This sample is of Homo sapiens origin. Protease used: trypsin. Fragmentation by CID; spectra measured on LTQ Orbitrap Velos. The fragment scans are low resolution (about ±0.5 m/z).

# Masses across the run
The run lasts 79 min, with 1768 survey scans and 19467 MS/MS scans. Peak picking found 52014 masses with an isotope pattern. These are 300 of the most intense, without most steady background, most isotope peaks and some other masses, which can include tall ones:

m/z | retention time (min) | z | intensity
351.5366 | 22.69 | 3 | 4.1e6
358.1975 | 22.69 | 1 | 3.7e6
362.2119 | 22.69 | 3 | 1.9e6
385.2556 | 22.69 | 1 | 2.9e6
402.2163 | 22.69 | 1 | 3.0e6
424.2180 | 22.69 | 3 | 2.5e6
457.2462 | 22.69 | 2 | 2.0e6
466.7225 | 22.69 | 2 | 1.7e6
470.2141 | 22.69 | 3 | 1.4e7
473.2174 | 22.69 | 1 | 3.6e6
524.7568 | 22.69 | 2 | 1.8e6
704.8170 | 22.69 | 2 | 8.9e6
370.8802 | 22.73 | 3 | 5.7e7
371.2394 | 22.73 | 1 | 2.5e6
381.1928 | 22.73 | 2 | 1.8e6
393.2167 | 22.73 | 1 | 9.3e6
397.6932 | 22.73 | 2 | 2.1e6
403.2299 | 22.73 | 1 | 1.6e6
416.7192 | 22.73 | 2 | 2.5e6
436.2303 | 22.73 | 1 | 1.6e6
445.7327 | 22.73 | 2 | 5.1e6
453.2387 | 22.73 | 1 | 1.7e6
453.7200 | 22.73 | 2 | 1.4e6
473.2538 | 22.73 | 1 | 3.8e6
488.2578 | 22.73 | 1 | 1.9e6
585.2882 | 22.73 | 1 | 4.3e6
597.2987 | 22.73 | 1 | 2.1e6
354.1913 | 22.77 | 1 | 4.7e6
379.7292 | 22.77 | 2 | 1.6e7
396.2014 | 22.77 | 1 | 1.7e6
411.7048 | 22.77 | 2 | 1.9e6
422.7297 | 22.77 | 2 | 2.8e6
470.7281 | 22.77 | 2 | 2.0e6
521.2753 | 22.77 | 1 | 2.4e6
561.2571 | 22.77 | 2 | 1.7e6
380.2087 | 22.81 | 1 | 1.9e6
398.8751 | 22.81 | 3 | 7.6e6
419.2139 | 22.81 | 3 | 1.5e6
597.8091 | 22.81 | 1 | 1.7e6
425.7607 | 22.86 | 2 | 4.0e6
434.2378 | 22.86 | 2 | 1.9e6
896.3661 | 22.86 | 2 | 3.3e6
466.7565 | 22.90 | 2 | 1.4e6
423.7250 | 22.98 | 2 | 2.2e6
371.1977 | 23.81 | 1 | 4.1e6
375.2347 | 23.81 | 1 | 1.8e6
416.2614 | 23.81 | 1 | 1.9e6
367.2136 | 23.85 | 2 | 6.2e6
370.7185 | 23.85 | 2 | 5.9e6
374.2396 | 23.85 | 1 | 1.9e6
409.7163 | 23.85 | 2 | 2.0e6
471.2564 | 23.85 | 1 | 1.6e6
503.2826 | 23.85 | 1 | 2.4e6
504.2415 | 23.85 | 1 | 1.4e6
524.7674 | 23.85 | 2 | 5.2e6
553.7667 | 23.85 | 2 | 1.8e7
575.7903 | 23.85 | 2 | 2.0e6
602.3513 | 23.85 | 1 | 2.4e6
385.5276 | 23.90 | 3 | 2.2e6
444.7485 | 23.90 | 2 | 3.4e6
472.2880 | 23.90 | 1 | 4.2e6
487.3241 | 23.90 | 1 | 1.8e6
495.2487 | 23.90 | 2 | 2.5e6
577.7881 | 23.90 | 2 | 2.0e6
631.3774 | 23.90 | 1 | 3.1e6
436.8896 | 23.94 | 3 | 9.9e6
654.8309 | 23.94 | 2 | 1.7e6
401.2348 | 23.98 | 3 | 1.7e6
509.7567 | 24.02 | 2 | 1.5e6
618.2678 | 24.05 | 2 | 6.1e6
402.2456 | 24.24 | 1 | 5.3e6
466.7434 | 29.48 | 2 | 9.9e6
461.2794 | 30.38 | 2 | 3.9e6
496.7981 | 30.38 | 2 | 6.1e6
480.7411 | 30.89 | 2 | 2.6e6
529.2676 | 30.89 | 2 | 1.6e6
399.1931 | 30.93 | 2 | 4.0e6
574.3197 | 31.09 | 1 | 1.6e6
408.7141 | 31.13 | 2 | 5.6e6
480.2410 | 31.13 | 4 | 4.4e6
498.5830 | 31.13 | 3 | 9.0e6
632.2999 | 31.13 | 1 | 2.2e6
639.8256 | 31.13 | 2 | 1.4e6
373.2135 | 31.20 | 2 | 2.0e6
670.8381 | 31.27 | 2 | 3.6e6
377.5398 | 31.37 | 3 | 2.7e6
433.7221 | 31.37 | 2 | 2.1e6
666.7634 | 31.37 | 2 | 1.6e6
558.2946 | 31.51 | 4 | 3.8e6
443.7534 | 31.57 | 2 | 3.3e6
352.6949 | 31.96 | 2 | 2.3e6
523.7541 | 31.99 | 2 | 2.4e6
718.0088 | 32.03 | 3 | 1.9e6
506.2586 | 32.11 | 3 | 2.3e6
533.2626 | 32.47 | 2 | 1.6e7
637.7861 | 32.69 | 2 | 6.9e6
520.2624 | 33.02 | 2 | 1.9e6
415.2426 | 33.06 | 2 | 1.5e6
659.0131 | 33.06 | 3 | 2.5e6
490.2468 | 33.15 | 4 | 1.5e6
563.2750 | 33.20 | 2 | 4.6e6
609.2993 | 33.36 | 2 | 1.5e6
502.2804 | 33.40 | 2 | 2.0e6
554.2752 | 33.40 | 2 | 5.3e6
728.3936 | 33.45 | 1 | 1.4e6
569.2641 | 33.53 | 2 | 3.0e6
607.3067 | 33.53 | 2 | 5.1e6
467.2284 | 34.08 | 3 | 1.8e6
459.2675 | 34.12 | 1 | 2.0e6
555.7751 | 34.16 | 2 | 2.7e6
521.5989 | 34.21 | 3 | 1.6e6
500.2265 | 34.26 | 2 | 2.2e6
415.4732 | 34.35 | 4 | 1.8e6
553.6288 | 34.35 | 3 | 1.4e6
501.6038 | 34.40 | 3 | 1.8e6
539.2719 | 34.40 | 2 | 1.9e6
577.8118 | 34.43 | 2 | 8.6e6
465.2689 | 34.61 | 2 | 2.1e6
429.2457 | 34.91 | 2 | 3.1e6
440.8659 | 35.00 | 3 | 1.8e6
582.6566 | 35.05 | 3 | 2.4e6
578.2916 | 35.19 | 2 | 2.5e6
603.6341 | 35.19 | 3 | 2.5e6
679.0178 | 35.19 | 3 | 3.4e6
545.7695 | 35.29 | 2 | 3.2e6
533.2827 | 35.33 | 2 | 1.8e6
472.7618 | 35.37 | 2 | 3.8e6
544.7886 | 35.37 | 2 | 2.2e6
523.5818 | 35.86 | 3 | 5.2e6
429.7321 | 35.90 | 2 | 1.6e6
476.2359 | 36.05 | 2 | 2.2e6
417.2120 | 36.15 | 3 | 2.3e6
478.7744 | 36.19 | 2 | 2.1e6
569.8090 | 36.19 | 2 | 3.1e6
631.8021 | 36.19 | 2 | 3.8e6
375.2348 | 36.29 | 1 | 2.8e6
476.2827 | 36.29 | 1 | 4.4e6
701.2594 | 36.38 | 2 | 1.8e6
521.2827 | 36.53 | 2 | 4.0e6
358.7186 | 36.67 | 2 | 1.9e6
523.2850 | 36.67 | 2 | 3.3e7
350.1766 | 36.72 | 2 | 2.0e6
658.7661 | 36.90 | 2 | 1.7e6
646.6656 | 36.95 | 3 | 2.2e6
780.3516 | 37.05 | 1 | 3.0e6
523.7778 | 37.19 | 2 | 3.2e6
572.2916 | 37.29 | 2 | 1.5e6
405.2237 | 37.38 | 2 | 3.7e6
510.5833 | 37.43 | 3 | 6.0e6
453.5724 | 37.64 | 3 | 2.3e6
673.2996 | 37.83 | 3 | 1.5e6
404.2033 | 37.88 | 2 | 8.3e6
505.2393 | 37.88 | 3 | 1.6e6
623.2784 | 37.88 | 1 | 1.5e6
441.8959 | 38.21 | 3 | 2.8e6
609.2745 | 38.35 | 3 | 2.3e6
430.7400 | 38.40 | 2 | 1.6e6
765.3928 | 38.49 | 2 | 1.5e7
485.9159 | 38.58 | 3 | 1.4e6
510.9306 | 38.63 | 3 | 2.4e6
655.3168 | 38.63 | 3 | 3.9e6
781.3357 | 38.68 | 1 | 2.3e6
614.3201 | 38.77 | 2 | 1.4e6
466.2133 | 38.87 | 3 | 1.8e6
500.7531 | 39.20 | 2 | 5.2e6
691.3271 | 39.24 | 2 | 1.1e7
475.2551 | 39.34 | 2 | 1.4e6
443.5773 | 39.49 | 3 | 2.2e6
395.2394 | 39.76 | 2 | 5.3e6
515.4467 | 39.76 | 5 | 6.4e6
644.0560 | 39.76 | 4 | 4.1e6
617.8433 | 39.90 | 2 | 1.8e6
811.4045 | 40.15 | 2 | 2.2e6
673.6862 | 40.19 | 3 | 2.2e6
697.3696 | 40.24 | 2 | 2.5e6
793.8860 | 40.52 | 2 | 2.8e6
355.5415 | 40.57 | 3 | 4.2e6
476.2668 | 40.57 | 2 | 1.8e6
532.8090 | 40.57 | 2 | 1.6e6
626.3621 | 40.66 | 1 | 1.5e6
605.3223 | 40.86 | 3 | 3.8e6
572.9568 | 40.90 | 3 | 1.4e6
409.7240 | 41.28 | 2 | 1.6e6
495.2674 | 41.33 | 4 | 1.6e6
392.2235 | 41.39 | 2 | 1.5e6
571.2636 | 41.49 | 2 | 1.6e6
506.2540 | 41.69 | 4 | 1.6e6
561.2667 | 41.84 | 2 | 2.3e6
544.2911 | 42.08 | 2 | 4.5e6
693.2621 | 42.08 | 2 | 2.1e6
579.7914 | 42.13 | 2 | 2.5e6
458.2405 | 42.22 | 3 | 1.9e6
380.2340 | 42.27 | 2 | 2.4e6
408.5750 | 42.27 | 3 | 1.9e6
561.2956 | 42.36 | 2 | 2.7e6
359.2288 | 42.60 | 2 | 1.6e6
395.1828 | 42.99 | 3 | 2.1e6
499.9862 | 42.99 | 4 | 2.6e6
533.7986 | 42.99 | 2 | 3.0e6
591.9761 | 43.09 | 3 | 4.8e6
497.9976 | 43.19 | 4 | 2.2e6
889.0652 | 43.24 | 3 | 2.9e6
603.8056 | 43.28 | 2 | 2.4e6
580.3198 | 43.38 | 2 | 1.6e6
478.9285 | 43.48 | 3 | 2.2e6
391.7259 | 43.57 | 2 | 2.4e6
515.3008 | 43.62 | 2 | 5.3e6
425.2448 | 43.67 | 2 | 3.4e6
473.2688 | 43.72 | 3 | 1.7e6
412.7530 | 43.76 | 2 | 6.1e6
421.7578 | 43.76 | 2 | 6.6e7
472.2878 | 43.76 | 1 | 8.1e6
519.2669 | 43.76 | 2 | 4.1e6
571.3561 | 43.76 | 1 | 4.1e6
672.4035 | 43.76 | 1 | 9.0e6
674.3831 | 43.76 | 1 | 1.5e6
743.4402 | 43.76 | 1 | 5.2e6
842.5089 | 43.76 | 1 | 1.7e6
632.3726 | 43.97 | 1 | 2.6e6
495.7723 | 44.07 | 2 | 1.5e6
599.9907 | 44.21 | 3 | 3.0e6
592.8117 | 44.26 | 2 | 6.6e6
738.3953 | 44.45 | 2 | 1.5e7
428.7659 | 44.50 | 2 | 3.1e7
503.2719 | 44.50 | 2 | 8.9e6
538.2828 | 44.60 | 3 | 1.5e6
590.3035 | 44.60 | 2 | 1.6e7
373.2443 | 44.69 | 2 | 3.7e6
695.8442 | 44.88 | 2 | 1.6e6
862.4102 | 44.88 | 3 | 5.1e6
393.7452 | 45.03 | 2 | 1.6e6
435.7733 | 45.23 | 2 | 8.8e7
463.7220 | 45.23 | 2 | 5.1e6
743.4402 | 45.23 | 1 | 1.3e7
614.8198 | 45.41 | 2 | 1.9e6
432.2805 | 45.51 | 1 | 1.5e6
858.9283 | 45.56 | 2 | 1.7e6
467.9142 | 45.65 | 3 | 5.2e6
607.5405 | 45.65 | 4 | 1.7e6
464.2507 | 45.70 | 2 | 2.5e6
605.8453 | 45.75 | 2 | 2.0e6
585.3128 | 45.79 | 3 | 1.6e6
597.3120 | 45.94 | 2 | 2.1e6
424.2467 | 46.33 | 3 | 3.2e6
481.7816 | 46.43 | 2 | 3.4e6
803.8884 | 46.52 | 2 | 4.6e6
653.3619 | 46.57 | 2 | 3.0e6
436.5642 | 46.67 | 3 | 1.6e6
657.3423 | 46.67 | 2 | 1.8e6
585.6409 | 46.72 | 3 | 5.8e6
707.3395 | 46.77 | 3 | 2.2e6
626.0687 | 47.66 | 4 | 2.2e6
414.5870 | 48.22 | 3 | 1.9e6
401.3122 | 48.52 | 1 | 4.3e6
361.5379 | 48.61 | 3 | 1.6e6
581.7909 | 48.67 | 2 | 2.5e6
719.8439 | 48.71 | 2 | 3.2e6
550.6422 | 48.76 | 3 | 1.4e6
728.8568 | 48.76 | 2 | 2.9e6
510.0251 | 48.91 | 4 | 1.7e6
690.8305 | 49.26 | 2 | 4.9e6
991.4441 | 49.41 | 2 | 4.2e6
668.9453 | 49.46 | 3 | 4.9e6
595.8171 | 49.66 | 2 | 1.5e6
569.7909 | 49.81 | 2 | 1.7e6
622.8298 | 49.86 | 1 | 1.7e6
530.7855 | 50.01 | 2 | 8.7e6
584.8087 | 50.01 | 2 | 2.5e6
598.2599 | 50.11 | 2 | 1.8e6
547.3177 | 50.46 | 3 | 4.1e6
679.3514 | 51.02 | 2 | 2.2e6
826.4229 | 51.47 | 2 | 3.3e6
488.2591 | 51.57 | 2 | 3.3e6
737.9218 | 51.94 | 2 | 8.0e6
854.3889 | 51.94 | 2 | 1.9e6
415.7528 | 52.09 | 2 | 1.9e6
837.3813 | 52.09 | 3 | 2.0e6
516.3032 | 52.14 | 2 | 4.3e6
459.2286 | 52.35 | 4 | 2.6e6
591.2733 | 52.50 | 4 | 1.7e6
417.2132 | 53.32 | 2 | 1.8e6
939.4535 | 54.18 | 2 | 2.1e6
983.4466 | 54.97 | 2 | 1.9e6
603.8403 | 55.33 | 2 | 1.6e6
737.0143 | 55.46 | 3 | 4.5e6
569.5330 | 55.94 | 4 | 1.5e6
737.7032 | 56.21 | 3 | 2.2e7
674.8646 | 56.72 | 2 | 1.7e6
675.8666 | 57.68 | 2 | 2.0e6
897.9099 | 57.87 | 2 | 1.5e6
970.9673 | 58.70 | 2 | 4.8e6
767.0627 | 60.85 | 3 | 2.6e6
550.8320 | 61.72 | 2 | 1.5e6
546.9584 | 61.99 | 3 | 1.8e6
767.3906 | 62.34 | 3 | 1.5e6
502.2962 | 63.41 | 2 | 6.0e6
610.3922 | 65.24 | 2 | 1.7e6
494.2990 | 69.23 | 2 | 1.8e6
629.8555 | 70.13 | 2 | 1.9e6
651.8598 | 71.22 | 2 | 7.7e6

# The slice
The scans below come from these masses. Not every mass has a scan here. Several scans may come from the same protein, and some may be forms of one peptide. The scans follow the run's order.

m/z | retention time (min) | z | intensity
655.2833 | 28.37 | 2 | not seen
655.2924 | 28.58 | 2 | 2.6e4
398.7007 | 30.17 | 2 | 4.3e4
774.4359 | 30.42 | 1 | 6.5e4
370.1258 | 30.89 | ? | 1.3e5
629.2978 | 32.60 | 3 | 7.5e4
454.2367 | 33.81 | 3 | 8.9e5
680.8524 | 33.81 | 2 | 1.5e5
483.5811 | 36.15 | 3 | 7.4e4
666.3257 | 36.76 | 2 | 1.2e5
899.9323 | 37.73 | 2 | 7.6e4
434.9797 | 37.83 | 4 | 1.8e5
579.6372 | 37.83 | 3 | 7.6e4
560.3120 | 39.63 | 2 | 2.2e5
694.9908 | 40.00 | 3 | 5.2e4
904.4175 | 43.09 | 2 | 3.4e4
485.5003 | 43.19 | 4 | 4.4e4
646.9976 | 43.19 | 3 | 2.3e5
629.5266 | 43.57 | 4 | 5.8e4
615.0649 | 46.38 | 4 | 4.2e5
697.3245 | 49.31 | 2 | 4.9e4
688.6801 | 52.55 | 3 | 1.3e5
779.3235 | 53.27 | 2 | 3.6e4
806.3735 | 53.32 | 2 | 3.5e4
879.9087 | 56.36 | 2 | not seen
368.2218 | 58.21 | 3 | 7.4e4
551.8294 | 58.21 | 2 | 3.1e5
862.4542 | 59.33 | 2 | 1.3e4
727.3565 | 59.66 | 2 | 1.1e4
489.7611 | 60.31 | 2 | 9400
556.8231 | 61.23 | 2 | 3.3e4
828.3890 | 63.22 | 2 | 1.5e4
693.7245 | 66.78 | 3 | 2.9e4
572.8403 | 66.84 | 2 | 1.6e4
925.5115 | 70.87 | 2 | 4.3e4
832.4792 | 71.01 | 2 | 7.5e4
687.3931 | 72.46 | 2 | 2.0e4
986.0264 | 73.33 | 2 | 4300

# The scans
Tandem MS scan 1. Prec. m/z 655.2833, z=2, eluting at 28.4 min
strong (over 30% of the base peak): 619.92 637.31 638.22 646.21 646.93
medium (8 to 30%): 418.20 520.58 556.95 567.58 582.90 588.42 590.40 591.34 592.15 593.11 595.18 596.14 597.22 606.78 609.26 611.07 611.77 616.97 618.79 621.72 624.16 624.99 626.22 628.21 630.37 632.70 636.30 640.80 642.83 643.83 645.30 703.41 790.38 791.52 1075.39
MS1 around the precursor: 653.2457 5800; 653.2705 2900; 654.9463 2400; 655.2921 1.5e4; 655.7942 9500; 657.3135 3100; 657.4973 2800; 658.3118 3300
Best match: AYGNNSDGIENR
Confidence in the match: highly likely, 90%
Identified fragments:
418.20 → y3+
588.42 → y5+
619.92 → y11++
646.21 → parent-H2O++
703.41 → y6+
790.38 → y7+
791.52 → y7+ M+1
1075.39 → y10+

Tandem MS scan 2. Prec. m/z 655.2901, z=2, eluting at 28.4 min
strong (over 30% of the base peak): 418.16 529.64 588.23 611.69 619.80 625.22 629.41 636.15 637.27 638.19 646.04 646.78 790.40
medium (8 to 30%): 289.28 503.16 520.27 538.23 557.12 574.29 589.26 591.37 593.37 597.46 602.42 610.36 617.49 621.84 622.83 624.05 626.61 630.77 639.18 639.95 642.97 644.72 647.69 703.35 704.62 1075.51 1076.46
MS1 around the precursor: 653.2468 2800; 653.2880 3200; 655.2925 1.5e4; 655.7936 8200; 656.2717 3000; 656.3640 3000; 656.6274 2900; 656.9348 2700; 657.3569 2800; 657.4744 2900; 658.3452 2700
Same precursor as scan 1 and at about the same time. Recurring here: scan 1's y3+, y5+, y6+, y7+, y10+ and y11++.
Best match: AYGNNSDGIENR
Confidence in the match: almost certain, 99%
Identified fragments:
289.28 → y2+
418.16 → y3+
503.16 → b5-NH3+
520.27 → b5+
538.23 → y10++
588.23 → y5+
619.80 → y11++
646.78 → parent-H2O++
703.35 → y6+
790.40 → y7+
1075.51 → y10+
1076.46 → y10+ M+1

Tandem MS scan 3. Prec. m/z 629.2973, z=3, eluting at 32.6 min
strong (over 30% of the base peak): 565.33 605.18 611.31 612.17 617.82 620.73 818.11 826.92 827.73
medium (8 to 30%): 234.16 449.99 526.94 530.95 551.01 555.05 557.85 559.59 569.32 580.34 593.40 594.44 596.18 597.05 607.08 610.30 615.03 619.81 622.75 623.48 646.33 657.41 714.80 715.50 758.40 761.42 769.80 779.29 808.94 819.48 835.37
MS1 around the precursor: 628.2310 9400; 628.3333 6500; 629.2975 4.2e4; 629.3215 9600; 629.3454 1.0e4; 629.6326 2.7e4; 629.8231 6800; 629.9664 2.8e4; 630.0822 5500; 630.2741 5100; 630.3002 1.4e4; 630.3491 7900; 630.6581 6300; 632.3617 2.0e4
Best match: ESLKDSSSPGHDSPLDSK
Confidence in the match: almost certain, 99%
Identified fragments:
234.16 → y2+
449.99 → y8++
526.94 → y10++
620.73 → b12++
623.48 → parent-H2O+++
646.33 → y6+
657.41 → y13++
714.80 → y14++
761.42 → y7+
769.80 → b15++ or y15-H2O++
779.29 → y15++
818.11 → b16-H2O++
826.92 → b16++
835.37 → y16++

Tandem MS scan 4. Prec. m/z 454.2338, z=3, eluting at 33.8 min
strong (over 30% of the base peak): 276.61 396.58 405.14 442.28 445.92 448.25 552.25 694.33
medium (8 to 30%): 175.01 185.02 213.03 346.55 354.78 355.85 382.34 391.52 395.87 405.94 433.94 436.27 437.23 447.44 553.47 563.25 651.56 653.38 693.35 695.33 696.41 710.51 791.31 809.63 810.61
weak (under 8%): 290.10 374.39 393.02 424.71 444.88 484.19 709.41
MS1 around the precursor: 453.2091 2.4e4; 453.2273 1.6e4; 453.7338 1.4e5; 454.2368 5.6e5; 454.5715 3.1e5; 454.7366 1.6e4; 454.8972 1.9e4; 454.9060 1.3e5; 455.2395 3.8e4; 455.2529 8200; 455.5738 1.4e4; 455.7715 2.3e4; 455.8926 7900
Best match: SGRPPGTGVVYDR
Confidence in the match: almost certain, 99%
Identified fragments:
276.61 → b6++ or y4++
290.10 → y2+
354.78 → y6++
355.85 → b8++
396.58 → b9-H2O++ or y7-H2O++
405.14 → y7++ or b9++
433.94 → y8++
436.27 → y3-NH3+
445.92 → b10-H2O++
448.25 → parent-H2O+++
552.25 → y4+ or b6+
651.56 → y5+
653.38 → b7+
710.51 → b8+
809.63 → y7+ or b9+

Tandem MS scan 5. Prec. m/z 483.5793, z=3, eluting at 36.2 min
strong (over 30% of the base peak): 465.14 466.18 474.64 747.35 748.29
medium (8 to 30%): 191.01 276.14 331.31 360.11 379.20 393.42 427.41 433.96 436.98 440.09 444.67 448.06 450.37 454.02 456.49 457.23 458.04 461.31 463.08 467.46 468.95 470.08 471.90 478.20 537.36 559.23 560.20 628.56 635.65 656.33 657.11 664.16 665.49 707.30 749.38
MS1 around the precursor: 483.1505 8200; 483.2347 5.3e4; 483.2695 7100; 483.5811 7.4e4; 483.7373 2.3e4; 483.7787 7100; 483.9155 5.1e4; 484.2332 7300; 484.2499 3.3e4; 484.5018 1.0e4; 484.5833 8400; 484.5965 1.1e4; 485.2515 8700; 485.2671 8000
Best match: HGPTGVDTFAYKR
Confidence in the match: almost certain, 99%
Identified fragments:
393.42 → y6++
537.36 → y4+
656.33 → y12++
664.16 → b7+
747.35 → b8-H2O+
748.29 → b8-H2O+ M+1

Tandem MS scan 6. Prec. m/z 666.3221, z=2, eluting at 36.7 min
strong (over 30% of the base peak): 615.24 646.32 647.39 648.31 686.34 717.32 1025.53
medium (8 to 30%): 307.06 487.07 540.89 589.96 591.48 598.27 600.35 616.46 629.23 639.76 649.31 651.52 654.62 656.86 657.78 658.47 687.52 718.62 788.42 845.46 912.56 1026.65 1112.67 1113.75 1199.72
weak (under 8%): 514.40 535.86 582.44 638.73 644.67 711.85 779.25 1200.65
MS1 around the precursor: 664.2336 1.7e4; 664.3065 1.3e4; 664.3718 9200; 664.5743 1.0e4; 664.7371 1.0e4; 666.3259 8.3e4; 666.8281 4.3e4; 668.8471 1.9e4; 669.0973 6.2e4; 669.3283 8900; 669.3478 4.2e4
Best match: DKGSVQAPEISSN
Confidence in the match: almost certain, 99%
Identified fragments:
307.06 → y3+
487.07 → b5+
598.27 → b6-NH3+
615.24 → b6+
629.23 → y6-NH3+
646.32 → y6+
647.39 → y6+ M+1
686.34 → b7+
687.52 → b7+ M+1
717.32 → y7+
845.46 → y8+
912.56 → b9+
1025.53 → b10+
1026.65 → b10+ M+1
1112.67 → b11+
1199.72 → b12+
1200.65 → b12+ M+1

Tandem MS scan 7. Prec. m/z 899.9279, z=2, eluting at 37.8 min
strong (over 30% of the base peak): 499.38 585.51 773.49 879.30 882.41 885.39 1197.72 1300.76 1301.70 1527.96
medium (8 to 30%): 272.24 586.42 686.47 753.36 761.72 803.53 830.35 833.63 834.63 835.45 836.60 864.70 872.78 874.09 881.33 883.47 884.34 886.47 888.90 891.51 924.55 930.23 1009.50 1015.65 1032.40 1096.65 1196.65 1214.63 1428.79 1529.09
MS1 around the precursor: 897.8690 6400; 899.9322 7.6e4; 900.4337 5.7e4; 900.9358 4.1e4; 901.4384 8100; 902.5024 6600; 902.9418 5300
Best match: NQQQPSTELSTPTDPR
Confidence in the match: almost certain, 99%
Identified fragments:
272.24 → y2+
499.38 → b4+
585.51 → y5+
586.42 → y5+ M+1
686.47 → y6+
773.49 → y7+
1009.50 → b9-NH3+
1015.65 → y9+
1096.65 → b10-NH3+
1196.65 → b11-H2O+
1197.72 → b11-NH3+
1214.63 → b11+
1300.76 → y12+
1301.70 → y12+ M+1
1428.79 → y13+
1527.96 → b14+
1529.09 → b14+ M+1

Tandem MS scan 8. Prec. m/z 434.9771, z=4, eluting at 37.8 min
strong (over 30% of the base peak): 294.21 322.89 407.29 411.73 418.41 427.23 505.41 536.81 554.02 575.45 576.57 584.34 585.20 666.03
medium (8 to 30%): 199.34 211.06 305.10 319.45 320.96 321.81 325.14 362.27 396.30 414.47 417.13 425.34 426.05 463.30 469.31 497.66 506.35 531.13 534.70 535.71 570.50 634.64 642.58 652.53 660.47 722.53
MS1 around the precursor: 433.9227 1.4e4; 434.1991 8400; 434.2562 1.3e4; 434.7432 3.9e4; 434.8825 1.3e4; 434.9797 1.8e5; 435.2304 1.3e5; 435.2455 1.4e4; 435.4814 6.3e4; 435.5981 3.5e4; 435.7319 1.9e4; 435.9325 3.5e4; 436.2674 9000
Best match: RHLYEEKFESIASK
Confidence in the match: almost certain, 99%
Identified fragments:
294.21 → b2+
305.10 → y3+
407.29 → b3+
411.73 → b9+++
418.41 → y4+
505.41 → y5+
506.35 → y5+ M+1
531.13 → b13+++
570.50 → b4+
584.34 → y10++
660.47 → b10++
666.03 → y11++
722.53 → y12++

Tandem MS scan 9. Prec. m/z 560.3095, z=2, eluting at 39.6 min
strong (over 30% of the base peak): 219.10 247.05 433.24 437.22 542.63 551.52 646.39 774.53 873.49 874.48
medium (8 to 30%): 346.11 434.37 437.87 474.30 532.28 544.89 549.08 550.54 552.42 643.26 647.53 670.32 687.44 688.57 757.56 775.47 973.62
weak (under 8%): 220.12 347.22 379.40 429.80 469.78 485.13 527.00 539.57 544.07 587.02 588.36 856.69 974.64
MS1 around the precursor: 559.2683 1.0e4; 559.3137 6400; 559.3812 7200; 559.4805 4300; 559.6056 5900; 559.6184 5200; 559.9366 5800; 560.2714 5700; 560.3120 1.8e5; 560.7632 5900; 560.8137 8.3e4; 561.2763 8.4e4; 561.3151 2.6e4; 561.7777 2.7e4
Best match: FVVQNVSAQK
Confidence in the match: almost certain, 99%
Identified fragments:
219.10 → a2+
247.05 → b2+
346.11 → y3+ or b3+
433.24 → y4+
434.37 → y4+ M+1
437.22 → y8++
474.30 → b4+
532.28 → y5+
551.52 → parent-H2O++
588.36 → b5+
646.39 → y6+
647.53 → y6+ M+1
670.32 → b6-NH3+
687.44 → b6+
688.57 → b6+ M+1
757.56 → b7-NH3+ or y7-NH3+
774.53 → y7+ or b7+
873.49 → y8+
874.48 → y8+ M+1
973.62 → b9+
974.64 → b9+ M+1

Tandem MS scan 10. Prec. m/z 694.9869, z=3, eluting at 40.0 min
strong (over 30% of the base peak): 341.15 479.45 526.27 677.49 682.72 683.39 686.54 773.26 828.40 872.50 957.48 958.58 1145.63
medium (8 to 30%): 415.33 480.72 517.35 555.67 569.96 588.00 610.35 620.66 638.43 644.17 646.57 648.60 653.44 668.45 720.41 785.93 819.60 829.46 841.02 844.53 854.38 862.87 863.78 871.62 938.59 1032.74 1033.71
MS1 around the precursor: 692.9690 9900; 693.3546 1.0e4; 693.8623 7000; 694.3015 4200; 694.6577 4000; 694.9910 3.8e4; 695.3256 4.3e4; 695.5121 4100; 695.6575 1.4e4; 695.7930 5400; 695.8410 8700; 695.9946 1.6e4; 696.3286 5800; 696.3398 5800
Best match: M[Oxidation]KM[Oxidation]EIGDTLSTAEESSPPK
Confidence in the match: highly likely, 90%
Identified fragments:
341.15 → y3+
526.27 → b9++
569.96 → b10++
620.66 → b11++
644.17 → y6+
720.41 → b13++
773.26 → y7+
828.40 → b15++
844.53 → y8+
938.59 → b8+
1032.74 → y10+
1145.63 → y11+

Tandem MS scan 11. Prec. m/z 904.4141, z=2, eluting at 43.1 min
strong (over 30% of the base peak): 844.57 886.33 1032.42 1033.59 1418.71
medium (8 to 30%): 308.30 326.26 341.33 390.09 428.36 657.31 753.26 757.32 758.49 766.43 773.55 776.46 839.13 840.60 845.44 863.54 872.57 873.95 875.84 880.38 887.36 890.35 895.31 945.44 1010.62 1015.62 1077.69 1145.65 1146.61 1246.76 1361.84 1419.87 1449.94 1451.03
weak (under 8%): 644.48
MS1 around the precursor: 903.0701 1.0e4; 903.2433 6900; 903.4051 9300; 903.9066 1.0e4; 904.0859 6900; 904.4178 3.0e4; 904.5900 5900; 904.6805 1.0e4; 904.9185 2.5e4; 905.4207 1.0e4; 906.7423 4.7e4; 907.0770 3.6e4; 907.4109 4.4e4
Relative to scan 10, this peptide measures about 275.13 Da lighter. Shared peaks include that scan's y3+, y6+, y7+, y8+, y10+ and y11+.
Best match: M[Oxidation]EIGDTLSTAEESSPPK
Confidence in the match: almost certain, 99%
Identified fragments:
341.33 → y3+
390.09 → b3+
428.36 → y4+
644.48 → y6+
758.49 → b7-H2O+
766.43 → y15++
773.55 → y7+
776.46 → b7+
844.57 → y8+
863.54 → b8+
895.31 → parent-H2O++
945.44 → y9+
1015.62 → y10-NH3+
1032.42 → y10+
1033.59 → y10+ M+1
1145.65 → y11+
1246.76 → y12+
1361.84 → y13+
1418.71 → y14+
1419.87 → y14+ M+1

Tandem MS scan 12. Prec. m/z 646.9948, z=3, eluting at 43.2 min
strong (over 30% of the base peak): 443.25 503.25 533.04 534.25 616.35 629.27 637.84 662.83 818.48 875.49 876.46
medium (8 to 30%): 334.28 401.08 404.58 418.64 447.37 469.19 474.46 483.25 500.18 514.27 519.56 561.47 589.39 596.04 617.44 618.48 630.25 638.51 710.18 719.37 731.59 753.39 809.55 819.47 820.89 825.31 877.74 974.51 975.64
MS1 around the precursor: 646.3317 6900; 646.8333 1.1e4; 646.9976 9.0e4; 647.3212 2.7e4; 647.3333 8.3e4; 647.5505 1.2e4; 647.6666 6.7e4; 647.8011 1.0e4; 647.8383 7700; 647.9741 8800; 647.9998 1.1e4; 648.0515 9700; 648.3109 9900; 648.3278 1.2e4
Best match: HAGKETIVEVGSDLPDSGK
Confidence in the match: highly likely, 90%
Identified fragments:
474.46 → b9-H2O++
483.25 → b9++
503.25 → y5+
533.04 → b10++
561.47 → b11++
616.35 → y6+
617.44 → y6+ M+1
818.48 → y8+
875.49 → y9+
876.46 → y9+ M+1
974.51 → y10+
975.64 → y10+ M+1

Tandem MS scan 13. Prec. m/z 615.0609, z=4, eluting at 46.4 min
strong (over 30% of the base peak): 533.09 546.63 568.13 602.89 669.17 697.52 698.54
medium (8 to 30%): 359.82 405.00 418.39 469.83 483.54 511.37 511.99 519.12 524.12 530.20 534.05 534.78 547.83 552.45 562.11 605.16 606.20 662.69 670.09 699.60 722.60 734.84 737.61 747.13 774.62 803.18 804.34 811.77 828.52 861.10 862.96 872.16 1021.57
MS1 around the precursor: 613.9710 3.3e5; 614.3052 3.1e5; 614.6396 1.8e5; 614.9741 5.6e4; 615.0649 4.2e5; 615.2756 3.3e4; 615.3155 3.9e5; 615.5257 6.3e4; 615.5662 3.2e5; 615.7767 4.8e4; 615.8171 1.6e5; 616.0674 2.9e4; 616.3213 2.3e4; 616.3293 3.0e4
Against scan 12, this peptide measures about 518.25 Da heavier. The peaks in common include that scan's b9++ and b10++. Shifted by that mass: that scan's y5+ to 1021.57 (y10+ here).
Best match: HAGKETIVEVGSDLPDSGKGFASR
Confidence in the match: highly likely, 90%
Identified fragments:
483.54 → b9++
511.37 → y10++
533.09 → b10++
568.13 → y11++
605.16 → b12++
662.69 → b13++
669.17 → y13++
697.52 → y14++
722.60 → y7+
747.13 → y15++
811.77 → y16++
861.10 → y17++
1021.57 → y10+

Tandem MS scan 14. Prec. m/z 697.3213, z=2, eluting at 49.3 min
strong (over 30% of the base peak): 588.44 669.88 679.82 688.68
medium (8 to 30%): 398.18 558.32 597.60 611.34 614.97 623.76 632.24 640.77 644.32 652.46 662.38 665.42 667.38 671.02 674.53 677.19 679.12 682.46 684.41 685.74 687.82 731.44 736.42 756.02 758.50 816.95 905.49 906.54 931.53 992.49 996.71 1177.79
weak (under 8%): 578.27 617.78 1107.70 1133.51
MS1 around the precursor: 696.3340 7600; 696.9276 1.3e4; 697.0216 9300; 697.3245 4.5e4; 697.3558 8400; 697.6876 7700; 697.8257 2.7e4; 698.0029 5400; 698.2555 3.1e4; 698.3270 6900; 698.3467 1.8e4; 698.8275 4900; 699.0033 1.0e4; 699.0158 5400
Best match: ISSNSFM[Oxidation]NVHLE
Confidence in the match: almost certain, 99%
Identified fragments:
398.18 → y3+
588.44 → y10-H2O++
597.60 → y10++
611.34 → y5+
640.77 → y11++
688.68 → parent-H2O++
758.50 → y6+
905.49 → y7+
906.54 → y7+ M+1
992.49 → y8+
1133.51 → b10+

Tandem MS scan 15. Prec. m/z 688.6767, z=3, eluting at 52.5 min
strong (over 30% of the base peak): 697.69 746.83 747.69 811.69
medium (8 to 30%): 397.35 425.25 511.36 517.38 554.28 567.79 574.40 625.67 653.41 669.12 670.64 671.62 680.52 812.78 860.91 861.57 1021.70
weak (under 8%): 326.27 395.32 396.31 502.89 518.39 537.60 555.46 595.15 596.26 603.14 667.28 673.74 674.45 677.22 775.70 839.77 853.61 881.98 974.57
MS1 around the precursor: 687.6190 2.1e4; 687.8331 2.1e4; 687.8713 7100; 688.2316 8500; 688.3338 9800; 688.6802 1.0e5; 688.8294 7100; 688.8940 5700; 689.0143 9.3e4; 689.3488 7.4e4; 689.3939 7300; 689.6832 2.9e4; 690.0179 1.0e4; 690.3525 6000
Relative to scan 13, this peptide measures about 393.21 Da lighter. Recurring here: that scan's y10+, y10++, y13++, y14++, y15++, y16++ and y17++.
Best match: ETIVEVGSDLPDSGKGFASR
Confidence in the match: highly likely, 90%
Identified fragments:
326.27 → b3-H2O+
511.36 → y10++
537.60 → y5+
625.67 → y12++
653.41 → b6-H2O+
669.12 → y13++
697.69 → y14++
746.83 → y15++
811.69 → y16++
860.91 → y17++
1021.70 → y10+

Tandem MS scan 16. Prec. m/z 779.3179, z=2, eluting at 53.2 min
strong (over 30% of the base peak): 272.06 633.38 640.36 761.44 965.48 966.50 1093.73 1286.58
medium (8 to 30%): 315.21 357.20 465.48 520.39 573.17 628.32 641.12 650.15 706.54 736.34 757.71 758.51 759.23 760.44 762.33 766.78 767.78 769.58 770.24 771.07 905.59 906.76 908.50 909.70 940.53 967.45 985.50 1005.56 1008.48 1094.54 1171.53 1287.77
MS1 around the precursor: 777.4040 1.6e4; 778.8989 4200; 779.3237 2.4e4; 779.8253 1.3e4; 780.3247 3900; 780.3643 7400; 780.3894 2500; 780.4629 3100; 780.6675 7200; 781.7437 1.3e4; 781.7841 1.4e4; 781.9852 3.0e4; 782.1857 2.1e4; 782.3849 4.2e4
Best match: DYWQGN[Deamidated]GYWDPR
Confidence in the match: highly likely, 95%
Identified fragments:
272.06 → y2+
465.48 → b3+
573.17 → y4+
633.38 → b5-NH3+
640.36 → y10++
650.15 → b5+
736.34 → y5+
770.24 → parent-H2O++
908.50 → y7+
909.70 → y7+ M+1
965.48 → y8+
966.50 → y8+ M+1
985.50 → b8+
1093.73 → y9+
1094.54 → y9+ M+1
1171.53 → b9+
1286.58 → b10+
1287.77 → b10+ M+1

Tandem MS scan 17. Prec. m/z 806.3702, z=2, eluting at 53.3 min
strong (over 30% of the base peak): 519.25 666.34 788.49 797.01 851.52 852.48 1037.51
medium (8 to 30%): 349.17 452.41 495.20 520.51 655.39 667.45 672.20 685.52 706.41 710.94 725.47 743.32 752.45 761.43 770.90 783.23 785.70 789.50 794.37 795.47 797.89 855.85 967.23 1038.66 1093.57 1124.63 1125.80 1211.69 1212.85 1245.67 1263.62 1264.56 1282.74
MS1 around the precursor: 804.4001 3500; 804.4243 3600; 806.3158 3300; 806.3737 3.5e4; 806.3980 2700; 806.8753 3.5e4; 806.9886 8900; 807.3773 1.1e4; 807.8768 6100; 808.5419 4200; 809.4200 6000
Best match: AEEASSWGQFGLSSR
Confidence in the match: almost certain, 99%
Identified fragments:
349.17 → y3+
519.25 → y5+
666.34 → y6+
667.45 → y6+ M+1
706.41 → y13++
743.32 → b7-H2O+
761.43 → b7+
770.90 → y14++
794.37 → y7+
795.47 → y7+ M+1
797.01 → parent-H2O++
851.52 → y8+
852.48 → y8+ M+1
1037.51 → y9+
1038.66 → y9+ M+1
1093.57 → b10+
1124.63 → y10+
1125.80 → y10+ M+1
1211.69 → y11+
1212.85 → y11+ M+1
1245.67 → b12-H2O+
1263.62 → b12+
1264.56 → b12+ M+1
1282.74 → y12+

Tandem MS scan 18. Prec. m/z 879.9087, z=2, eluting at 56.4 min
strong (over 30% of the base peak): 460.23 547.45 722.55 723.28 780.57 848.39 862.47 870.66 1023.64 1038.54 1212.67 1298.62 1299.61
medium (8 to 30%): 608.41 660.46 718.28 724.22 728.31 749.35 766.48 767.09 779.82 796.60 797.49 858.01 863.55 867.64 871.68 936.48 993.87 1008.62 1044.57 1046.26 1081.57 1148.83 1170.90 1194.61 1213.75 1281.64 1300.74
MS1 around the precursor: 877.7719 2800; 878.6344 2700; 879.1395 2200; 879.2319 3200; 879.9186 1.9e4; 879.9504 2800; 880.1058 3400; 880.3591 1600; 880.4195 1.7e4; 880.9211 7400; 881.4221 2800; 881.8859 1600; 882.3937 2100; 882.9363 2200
Best match: SLLFGAM[Oxidation]SEM[Oxidation]ISPSEK
Confidence in the match: almost certain, 99%
Identified fragments:
460.23 → y4+
547.45 → y5+
660.46 → y6+
718.28 → b7-H2O+
723.28 → y13++
870.66 → parent-H2O++
936.48 → y8+
1023.64 → y9+
1081.57 → b10-H2O+
1194.61 → b11-H2O+
1212.67 → b11+
1213.75 → b11+ M+1
1281.64 → b12-H2O+ or y12-NH3+
1298.62 → y12+
1299.61 → b12+
1300.74 → b12+ M+1

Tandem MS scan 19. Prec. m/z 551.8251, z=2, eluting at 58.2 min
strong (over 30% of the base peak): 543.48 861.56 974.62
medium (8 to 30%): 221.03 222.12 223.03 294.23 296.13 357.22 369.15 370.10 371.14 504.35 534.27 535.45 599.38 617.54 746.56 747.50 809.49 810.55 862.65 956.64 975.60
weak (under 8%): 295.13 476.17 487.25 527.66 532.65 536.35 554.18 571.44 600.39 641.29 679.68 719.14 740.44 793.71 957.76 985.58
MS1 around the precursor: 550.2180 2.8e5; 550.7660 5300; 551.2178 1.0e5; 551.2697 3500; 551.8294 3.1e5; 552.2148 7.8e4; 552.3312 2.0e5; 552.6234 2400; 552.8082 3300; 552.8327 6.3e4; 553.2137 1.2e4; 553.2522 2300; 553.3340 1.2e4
Best match: KLDELPIFK
Confidence in the match: almost certain, 98%
Identified fragments:
294.23 → y2+
357.22 → b3+
487.25 → y4-NH3+
504.35 → y4+
571.44 → a5+
599.38 → b5+
617.54 → y5+
746.56 → y6+
747.50 → y6+ M+1
809.49 → b7+
861.56 → y7+
862.65 → y7+ M+1
956.64 → b8+
957.76 → b8+ M+1
974.62 → y8+
975.60 → y8+ M+1

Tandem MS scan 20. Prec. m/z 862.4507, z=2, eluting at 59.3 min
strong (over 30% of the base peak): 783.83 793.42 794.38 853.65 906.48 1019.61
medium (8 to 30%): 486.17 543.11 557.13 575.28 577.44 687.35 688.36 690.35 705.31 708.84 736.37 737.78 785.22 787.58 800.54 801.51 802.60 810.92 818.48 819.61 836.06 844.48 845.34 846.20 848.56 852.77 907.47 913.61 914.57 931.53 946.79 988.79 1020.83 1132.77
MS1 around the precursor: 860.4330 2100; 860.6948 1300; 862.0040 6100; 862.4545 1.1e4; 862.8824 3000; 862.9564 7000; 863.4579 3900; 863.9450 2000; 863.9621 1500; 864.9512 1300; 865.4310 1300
Best match: QYQTAIIIGPDGHPLT
Confidence in the match: highly likely, 90%
Identified fragments:
575.28 → b5-NH3+
687.35 → b6-H2O+
688.36 → b6-NH3+
705.31 → b6+
736.37 → y7+
793.42 → y8+
794.38 → y8+ M+1
800.54 → b7-H2O+
801.51 → b7-NH3+
818.48 → b7+
819.61 → b7+ M+1
853.65 → parent-H2O++
906.48 → y9+
907.47 → y9+ M+1
913.61 → b8-H2O+
914.57 → b8-NH3+
931.53 → b8+
1019.61 → y10+
1132.77 → y11+

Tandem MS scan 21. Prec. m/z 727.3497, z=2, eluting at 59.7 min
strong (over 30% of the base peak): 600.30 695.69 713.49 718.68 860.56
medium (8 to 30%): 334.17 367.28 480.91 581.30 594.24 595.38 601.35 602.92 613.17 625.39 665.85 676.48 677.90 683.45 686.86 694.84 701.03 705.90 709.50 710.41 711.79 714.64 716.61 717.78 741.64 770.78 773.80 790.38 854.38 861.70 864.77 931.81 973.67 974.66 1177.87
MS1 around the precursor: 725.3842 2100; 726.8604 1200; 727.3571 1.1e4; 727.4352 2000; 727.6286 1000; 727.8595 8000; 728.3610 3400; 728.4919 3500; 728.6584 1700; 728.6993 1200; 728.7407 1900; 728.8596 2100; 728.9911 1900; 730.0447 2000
Best match: M[Oxidation]EGM[Oxidation]LFLPVEAGK
Confidence in the match: almost certain, 99%
Identified fragments:
334.17 → b3+
594.24 → b5+
600.30 → y6+
601.35 → y6+ M+1
713.49 → y7+
714.64 → y7+ M+1
718.68 → parent-H2O++
854.38 → b7+
860.56 → y8+
861.70 → y8+ M+1
973.67 → y9+
974.66 → y9+ M+1

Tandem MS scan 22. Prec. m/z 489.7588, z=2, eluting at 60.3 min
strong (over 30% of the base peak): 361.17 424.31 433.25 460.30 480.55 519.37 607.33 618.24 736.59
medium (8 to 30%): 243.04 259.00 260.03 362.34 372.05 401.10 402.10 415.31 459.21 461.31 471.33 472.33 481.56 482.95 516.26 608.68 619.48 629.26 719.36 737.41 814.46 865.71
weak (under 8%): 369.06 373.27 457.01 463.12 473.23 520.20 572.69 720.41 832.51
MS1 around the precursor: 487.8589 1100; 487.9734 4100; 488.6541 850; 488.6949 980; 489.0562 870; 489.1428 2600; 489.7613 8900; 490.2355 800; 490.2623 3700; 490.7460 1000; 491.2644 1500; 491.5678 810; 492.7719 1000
Best match: [Acetyl]-AEEFVTLK
Confidence in the match: almost certain, 99%
Identified fragments:
243.04 → b2+
361.17 → y3+
362.34 → y3+ M+1
372.05 → b3+
433.25 → y7++
460.30 → y4+
461.31 → y4+ M+1
480.55 → parent-H2O++
607.33 → y5+
618.24 → b5+
719.36 → b6+ or y6-NH3+
832.51 → b7+

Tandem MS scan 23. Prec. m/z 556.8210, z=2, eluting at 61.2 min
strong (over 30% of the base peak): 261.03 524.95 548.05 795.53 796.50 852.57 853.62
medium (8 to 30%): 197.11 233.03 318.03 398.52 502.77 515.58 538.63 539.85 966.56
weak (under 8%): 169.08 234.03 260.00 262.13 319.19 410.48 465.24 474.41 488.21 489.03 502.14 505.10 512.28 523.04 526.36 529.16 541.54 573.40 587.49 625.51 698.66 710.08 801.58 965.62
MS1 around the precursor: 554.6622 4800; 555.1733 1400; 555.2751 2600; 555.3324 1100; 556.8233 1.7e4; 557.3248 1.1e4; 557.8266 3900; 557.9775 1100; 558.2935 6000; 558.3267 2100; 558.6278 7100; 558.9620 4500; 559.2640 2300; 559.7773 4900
Best match: M[Oxidation]LGPPLEVLK
Confidence in the match: almost certain, 99%
Identified fragments:
233.03 → a2+
261.03 → b2+
318.03 → b3+
398.52 → y7++
488.21 → y4+
512.28 → b5+
548.05 → parent-H2O++
625.51 → b6+
698.66 → y6+
795.53 → y7+
796.50 → y7+ M+1
852.57 → y8+
853.62 → y8+ M+1
965.62 → y9+
966.56 → b9+

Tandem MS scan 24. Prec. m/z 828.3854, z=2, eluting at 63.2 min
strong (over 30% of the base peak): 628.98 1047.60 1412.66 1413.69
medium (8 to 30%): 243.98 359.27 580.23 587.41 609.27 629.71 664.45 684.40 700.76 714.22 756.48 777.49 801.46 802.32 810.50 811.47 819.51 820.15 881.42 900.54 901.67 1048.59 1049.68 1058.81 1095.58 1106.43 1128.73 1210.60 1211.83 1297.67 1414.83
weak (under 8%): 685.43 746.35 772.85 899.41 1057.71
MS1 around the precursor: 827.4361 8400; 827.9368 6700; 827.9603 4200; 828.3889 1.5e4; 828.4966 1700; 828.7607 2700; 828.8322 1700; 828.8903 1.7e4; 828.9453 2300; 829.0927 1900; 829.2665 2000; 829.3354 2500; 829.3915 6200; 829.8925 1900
Best match: RGPFELEAFYSDPQ
Confidence in the match: almost certain, 99%
Identified fragments:
243.98 → y2+
359.27 → y3+
587.41 → b5+
609.27 → y5+
746.35 → b13-H2O++
756.48 → y6+
801.46 → a7+
819.51 → parent-H2O++
900.54 → b8+
901.67 → b8+ M+1
1047.60 → b9+
1048.59 → b9+ M+1
1210.60 → b10+
1297.67 → b11+
1412.66 → b12+
1413.69 → b12+ M+1

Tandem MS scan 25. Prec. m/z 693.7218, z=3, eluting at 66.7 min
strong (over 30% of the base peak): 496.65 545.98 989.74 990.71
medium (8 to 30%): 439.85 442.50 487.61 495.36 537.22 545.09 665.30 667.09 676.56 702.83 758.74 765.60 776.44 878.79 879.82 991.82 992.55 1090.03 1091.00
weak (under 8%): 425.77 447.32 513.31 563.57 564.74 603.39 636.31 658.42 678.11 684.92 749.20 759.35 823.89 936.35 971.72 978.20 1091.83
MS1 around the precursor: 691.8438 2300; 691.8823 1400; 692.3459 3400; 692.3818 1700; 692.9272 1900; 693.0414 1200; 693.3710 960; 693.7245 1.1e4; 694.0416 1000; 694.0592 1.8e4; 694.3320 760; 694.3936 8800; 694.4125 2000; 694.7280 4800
Best match: SLKEPPIIIVPESLEADTK
Confidence in the match: highly likely, 90%
Identified fragments:
487.61 → b9-H2O++
495.36 → y9++
496.65 → b9++
537.22 → b10-H2O++
545.09 → y10++
545.98 → b10++
563.57 → y5+
676.56 → y6+
702.83 → b13++
759.35 → b14++
765.60 → b7+
823.89 → b15++
878.79 → b8+
879.82 → b8+ M+1
971.72 → y9-H2O+
989.74 → y9+
990.71 → y9+ M+1
1091.00 → b10+
1091.83 → b10+ M+1

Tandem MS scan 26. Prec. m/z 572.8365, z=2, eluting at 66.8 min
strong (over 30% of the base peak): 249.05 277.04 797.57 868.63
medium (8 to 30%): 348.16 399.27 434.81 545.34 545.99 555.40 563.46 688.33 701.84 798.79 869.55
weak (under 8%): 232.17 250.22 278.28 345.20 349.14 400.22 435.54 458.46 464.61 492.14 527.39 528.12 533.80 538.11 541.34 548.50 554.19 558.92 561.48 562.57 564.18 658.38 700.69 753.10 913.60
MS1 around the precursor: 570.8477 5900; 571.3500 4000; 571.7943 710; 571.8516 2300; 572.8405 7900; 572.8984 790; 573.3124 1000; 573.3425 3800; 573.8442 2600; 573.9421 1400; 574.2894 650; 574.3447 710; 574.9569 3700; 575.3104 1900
Best match: YLAPELLLGR
Confidence in the match: almost certain, 99%
Identified fragments:
232.17 → y2+
249.05 → a2+
277.04 → b2+
345.20 → y3+
348.16 → b3+
399.27 → y7++
434.81 → y8++
458.46 → y4+
700.69 → y6+
797.57 → y7+
868.63 → y8+
869.55 → y8+ M+1
913.60 → b8+

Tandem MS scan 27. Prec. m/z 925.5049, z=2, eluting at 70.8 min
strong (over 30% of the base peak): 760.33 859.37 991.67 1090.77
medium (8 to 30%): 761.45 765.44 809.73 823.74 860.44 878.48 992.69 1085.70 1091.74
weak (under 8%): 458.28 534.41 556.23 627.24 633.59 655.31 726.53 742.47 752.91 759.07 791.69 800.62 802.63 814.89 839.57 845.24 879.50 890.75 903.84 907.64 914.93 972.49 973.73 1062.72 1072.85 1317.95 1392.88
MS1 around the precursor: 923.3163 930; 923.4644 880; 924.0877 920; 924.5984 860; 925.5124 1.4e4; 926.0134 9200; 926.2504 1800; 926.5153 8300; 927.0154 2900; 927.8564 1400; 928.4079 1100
Against scan 25, the neutral mass is about 229.15 Da lighter. Recurring here: that scan's b7+, b8+, b10+ and b15++. Shifted by that mass: scan 25's y9+ to 760.33 (y7+ here).
Best match: SLKEPPIIIVPESLEAD
Confidence in the match: almost certain, 99%
Identified fragments:
458.28 → b4+
534.41 → y5+
742.47 → y7-H2O+
760.33 → y7+
761.45 → y7+ M+1
765.44 → b7+
823.74 → b15++
859.37 → y8+
878.48 → b8+
879.50 → b8+ M+1
972.49 → y9+
973.73 → b9-H2O+
991.67 → b9+
992.69 → b9+ M+1
1062.72 → a10+
1072.85 → b10-H2O+
1085.70 → y10+
1090.77 → b10+
1091.74 → b10+ M+1
1392.88 → y13+

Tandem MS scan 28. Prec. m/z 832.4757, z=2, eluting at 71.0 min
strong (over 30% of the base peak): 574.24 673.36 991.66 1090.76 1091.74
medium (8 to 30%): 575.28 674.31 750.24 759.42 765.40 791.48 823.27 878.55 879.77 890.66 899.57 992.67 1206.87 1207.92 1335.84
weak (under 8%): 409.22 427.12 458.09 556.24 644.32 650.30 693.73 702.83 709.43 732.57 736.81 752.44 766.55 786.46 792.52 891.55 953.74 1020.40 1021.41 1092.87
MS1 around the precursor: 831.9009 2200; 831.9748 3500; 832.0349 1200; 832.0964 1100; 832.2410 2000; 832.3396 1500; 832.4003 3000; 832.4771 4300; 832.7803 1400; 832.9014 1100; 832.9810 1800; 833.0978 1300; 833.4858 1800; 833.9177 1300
Compared with scan 27, the neutral mass is about 186.06 Da lighter. Shared peaks include that scan's b7+, b8+, b9+ and b10+. Moved by the same mass: that scan's y7+ to 574.24 (y5+ here), y8+ to 673.36 (y6+ here), y9+ to 786.46 (y7+ here), y10+ to 899.57 (y8+ here), y13+ to 1206.87 (y11+ here).
Best match: SLKEPPIIIVPESLE
Confidence in the match: almost certain, 99%
Identified fragments:
556.24 → y5-H2O+
574.24 → y5+
575.28 → y5+ M+1
673.36 → y6+
674.31 → y6+ M+1
732.57 → y13++
765.40 → b7+
766.55 → b7+ M+1
786.46 → y7+
823.27 → parent-H2O++
878.55 → b8+
899.57 → y8+
991.66 → b9+
992.67 → b9+ M+1
1090.76 → b10+
1091.74 → b10+ M+1
1206.87 → y11+
1207.92 → y11+ M+1
1335.84 → y12+

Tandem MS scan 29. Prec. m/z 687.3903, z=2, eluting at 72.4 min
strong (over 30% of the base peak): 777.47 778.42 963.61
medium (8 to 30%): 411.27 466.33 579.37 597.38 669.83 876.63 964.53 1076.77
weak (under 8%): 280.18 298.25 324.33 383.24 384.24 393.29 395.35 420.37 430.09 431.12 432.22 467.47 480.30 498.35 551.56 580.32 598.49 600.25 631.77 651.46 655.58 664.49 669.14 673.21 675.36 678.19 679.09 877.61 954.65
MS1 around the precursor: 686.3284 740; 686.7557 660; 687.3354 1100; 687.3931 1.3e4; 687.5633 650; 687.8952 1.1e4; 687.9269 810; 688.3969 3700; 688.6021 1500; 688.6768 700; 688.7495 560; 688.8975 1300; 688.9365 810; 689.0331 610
Best match: SPLLSVPFLSSAR
Confidence in the match: highly likely, 90%
Identified fragments:
280.18 → b3-H2O+
298.25 → b3+
383.24 → a4+
393.29 → b4-H2O+
411.27 → b4+
420.37 → y4+
480.30 → b5-H2O+
498.35 → b5+
579.37 → b6-H2O+
580.32 → b6-H2O+ M+1
597.38 → b6+
598.49 → b6+ M+1
777.47 → y7+
778.42 → y7+ M+1
876.63 → y8+
877.61 → y8+ M+1
954.65 → b9+
963.61 → y9+
964.53 → y9+ M+1
1076.77 → y10+

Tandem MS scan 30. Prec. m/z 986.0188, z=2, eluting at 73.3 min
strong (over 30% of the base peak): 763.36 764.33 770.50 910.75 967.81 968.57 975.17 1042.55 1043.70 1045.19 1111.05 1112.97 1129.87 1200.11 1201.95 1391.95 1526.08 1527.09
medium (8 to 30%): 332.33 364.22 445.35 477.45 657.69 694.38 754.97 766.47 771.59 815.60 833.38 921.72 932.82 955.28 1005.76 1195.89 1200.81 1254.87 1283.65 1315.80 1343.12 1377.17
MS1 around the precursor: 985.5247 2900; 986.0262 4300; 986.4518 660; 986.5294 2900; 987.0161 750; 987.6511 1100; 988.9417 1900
Best match: AFLIPLDASPGIM[Oxidation]LQDPR isolated at M+1
Confidence in the match: more likely than not, 80%
Runners-up: AFLIPLDASP[Oxidation]GIMLQDPR isolated at M+1, less likely, 10%
Identified fragments, assuming the first:
332.33 → b3+
445.35 → b4+
763.36 → y14++
770.50 → b7+
771.59 → b7+ M+1
1042.55 → y9+
1043.70 → y9+ M+1
1129.87 → y10+
1195.89 → b12+
1200.81 → y11+
1315.80 → y12+
1526.08 → y14+
1527.09 → y14+ M+1

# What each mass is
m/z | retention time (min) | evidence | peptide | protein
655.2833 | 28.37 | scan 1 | AYGNNSDGIENR | ZFY (or a close relative)
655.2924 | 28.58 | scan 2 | AYGNNSDGIENR | ZFY (or a close relative)
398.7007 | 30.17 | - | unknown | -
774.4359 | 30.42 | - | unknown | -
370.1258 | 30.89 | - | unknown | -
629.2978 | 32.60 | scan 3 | ESLKDSSSPGHDSPLDSK | TICRR
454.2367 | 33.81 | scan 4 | SGRPPGTGVVYDR | SETD2
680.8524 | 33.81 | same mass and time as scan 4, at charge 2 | SGRPPGTGVVYDR | SETD2
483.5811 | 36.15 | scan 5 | HGPTGVDTFAYKR | PLEKHG4
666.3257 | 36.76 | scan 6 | DKGSVQAPEISSN | SETD2
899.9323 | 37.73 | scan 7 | NQQQPSTELSTPTDPR | ZC3H6
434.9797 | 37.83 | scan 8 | RHLYEEKFESIASK | SETD2
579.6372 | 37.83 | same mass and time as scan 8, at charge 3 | RHLYEEKFESIASK | SETD2
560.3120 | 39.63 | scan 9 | FVVQNVSAQK | HSPH1
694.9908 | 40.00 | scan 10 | M[Oxidation]KM[Oxidation]EIGDTLSTAEESSPPK | SETD2
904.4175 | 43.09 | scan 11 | M[Oxidation]EIGDTLSTAEESSPPK | SETD2
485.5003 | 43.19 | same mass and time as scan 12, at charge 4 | HAGKETIVEVGSDLPDSGK | SETD2
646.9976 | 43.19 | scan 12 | HAGKETIVEVGSDLPDSGK | SETD2
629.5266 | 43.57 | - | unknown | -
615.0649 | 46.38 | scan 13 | HAGKETIVEVGSDLPDSGKGFASR | SETD2
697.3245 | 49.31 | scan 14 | ISSNSFM[Oxidation]NVHLE | SETD2
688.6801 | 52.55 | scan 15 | ETIVEVGSDLPDSGKGFASR | SETD2
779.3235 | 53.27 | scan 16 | DYWQGN[Deamidated]GYWDPR | SETD2
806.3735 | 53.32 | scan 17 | AEEASSWGQFGLSSR | TICRR
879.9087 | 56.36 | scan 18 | SLLFGAM[Oxidation]SEM[Oxidation]ISPSEK | TICRR
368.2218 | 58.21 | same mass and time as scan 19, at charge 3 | KLDELPIFK | SETD2
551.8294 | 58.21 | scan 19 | KLDELPIFK | SETD2
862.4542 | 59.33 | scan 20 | QYQTAIIIGPDGHPLT | ZFY (or a close relative)
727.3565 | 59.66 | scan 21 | M[Oxidation]EGM[Oxidation]LFLPVEAGK | TICRR
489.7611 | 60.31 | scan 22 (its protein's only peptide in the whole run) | [Acetyl]-AEEFVTLK | ZNF473 (rests on one peptide)
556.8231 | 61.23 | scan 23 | M[Oxidation]LGPPLEVLK | MASTL
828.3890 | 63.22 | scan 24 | RGPFELEAFYSDPQ | HSPH1
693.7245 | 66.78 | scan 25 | SLKEPPIIIVPESLEADTK | SETD2
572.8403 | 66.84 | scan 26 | YLAPELLLGR | MASTL
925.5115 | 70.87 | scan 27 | SLKEPPIIIVPESLEAD | SETD2
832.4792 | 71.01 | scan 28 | SLKEPPIIIVPESLE | SETD2
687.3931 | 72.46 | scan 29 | SPLLSVPFLSSAR | TICRR
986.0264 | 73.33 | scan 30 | AFLIPLDASPGIM[Oxidation]LQDPR isolated at M+1 (site uncertain) | ZC3H6

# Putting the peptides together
- Scans 1, 2 and 20: 2 peptides of Zinc finger Y-chromosomal protein (ZFY, P08048). These scans cover residues 359-370 and 404-419 of its 801 residues. Each could also come from a close relative.
- Scans 3, 17, 18, 21 and 29: 5 peptides of Treslin (TICRR, Q7Z2Z1). These scans cover residues 302-314, 820-832, 1067-1082, 1155-1172 and 1759-1773 of its 1910 residues.
- Scans 4, 6, 8, 10, 11, 12, 13, 14, 15, 16, 19, 25, 27 and 28: 14 peptides of Histone-lysine N-methyltransferase SETD2 (SETD2, Q9BYW2). These scans cover residues 116-134, 237-255, 629-637, 819-830, 923-946, 1110-1123, 1298-1322 and 1363-1375 of its 2564 residues.
- Scans 7 and 30: 2 peptides of Zinc finger CCCH domain-containing protein 6 (ZC3H6, P61129). These scans cover residues 729-744 and 836-853 of its 1189 residues.
- Scans 9 and 24: 2 peptides of Heat shock protein 105 kDa (HSPH1, Q92598). These scans cover residues 437-450 and 462-471 of its 858 residues.
- Scans 23 and 26: 2 peptides of Serine/threonine-protein kinase greatwall (MASTL, Q96GX5). These scans cover residues 635-644 and 744-753 of its 879 residues.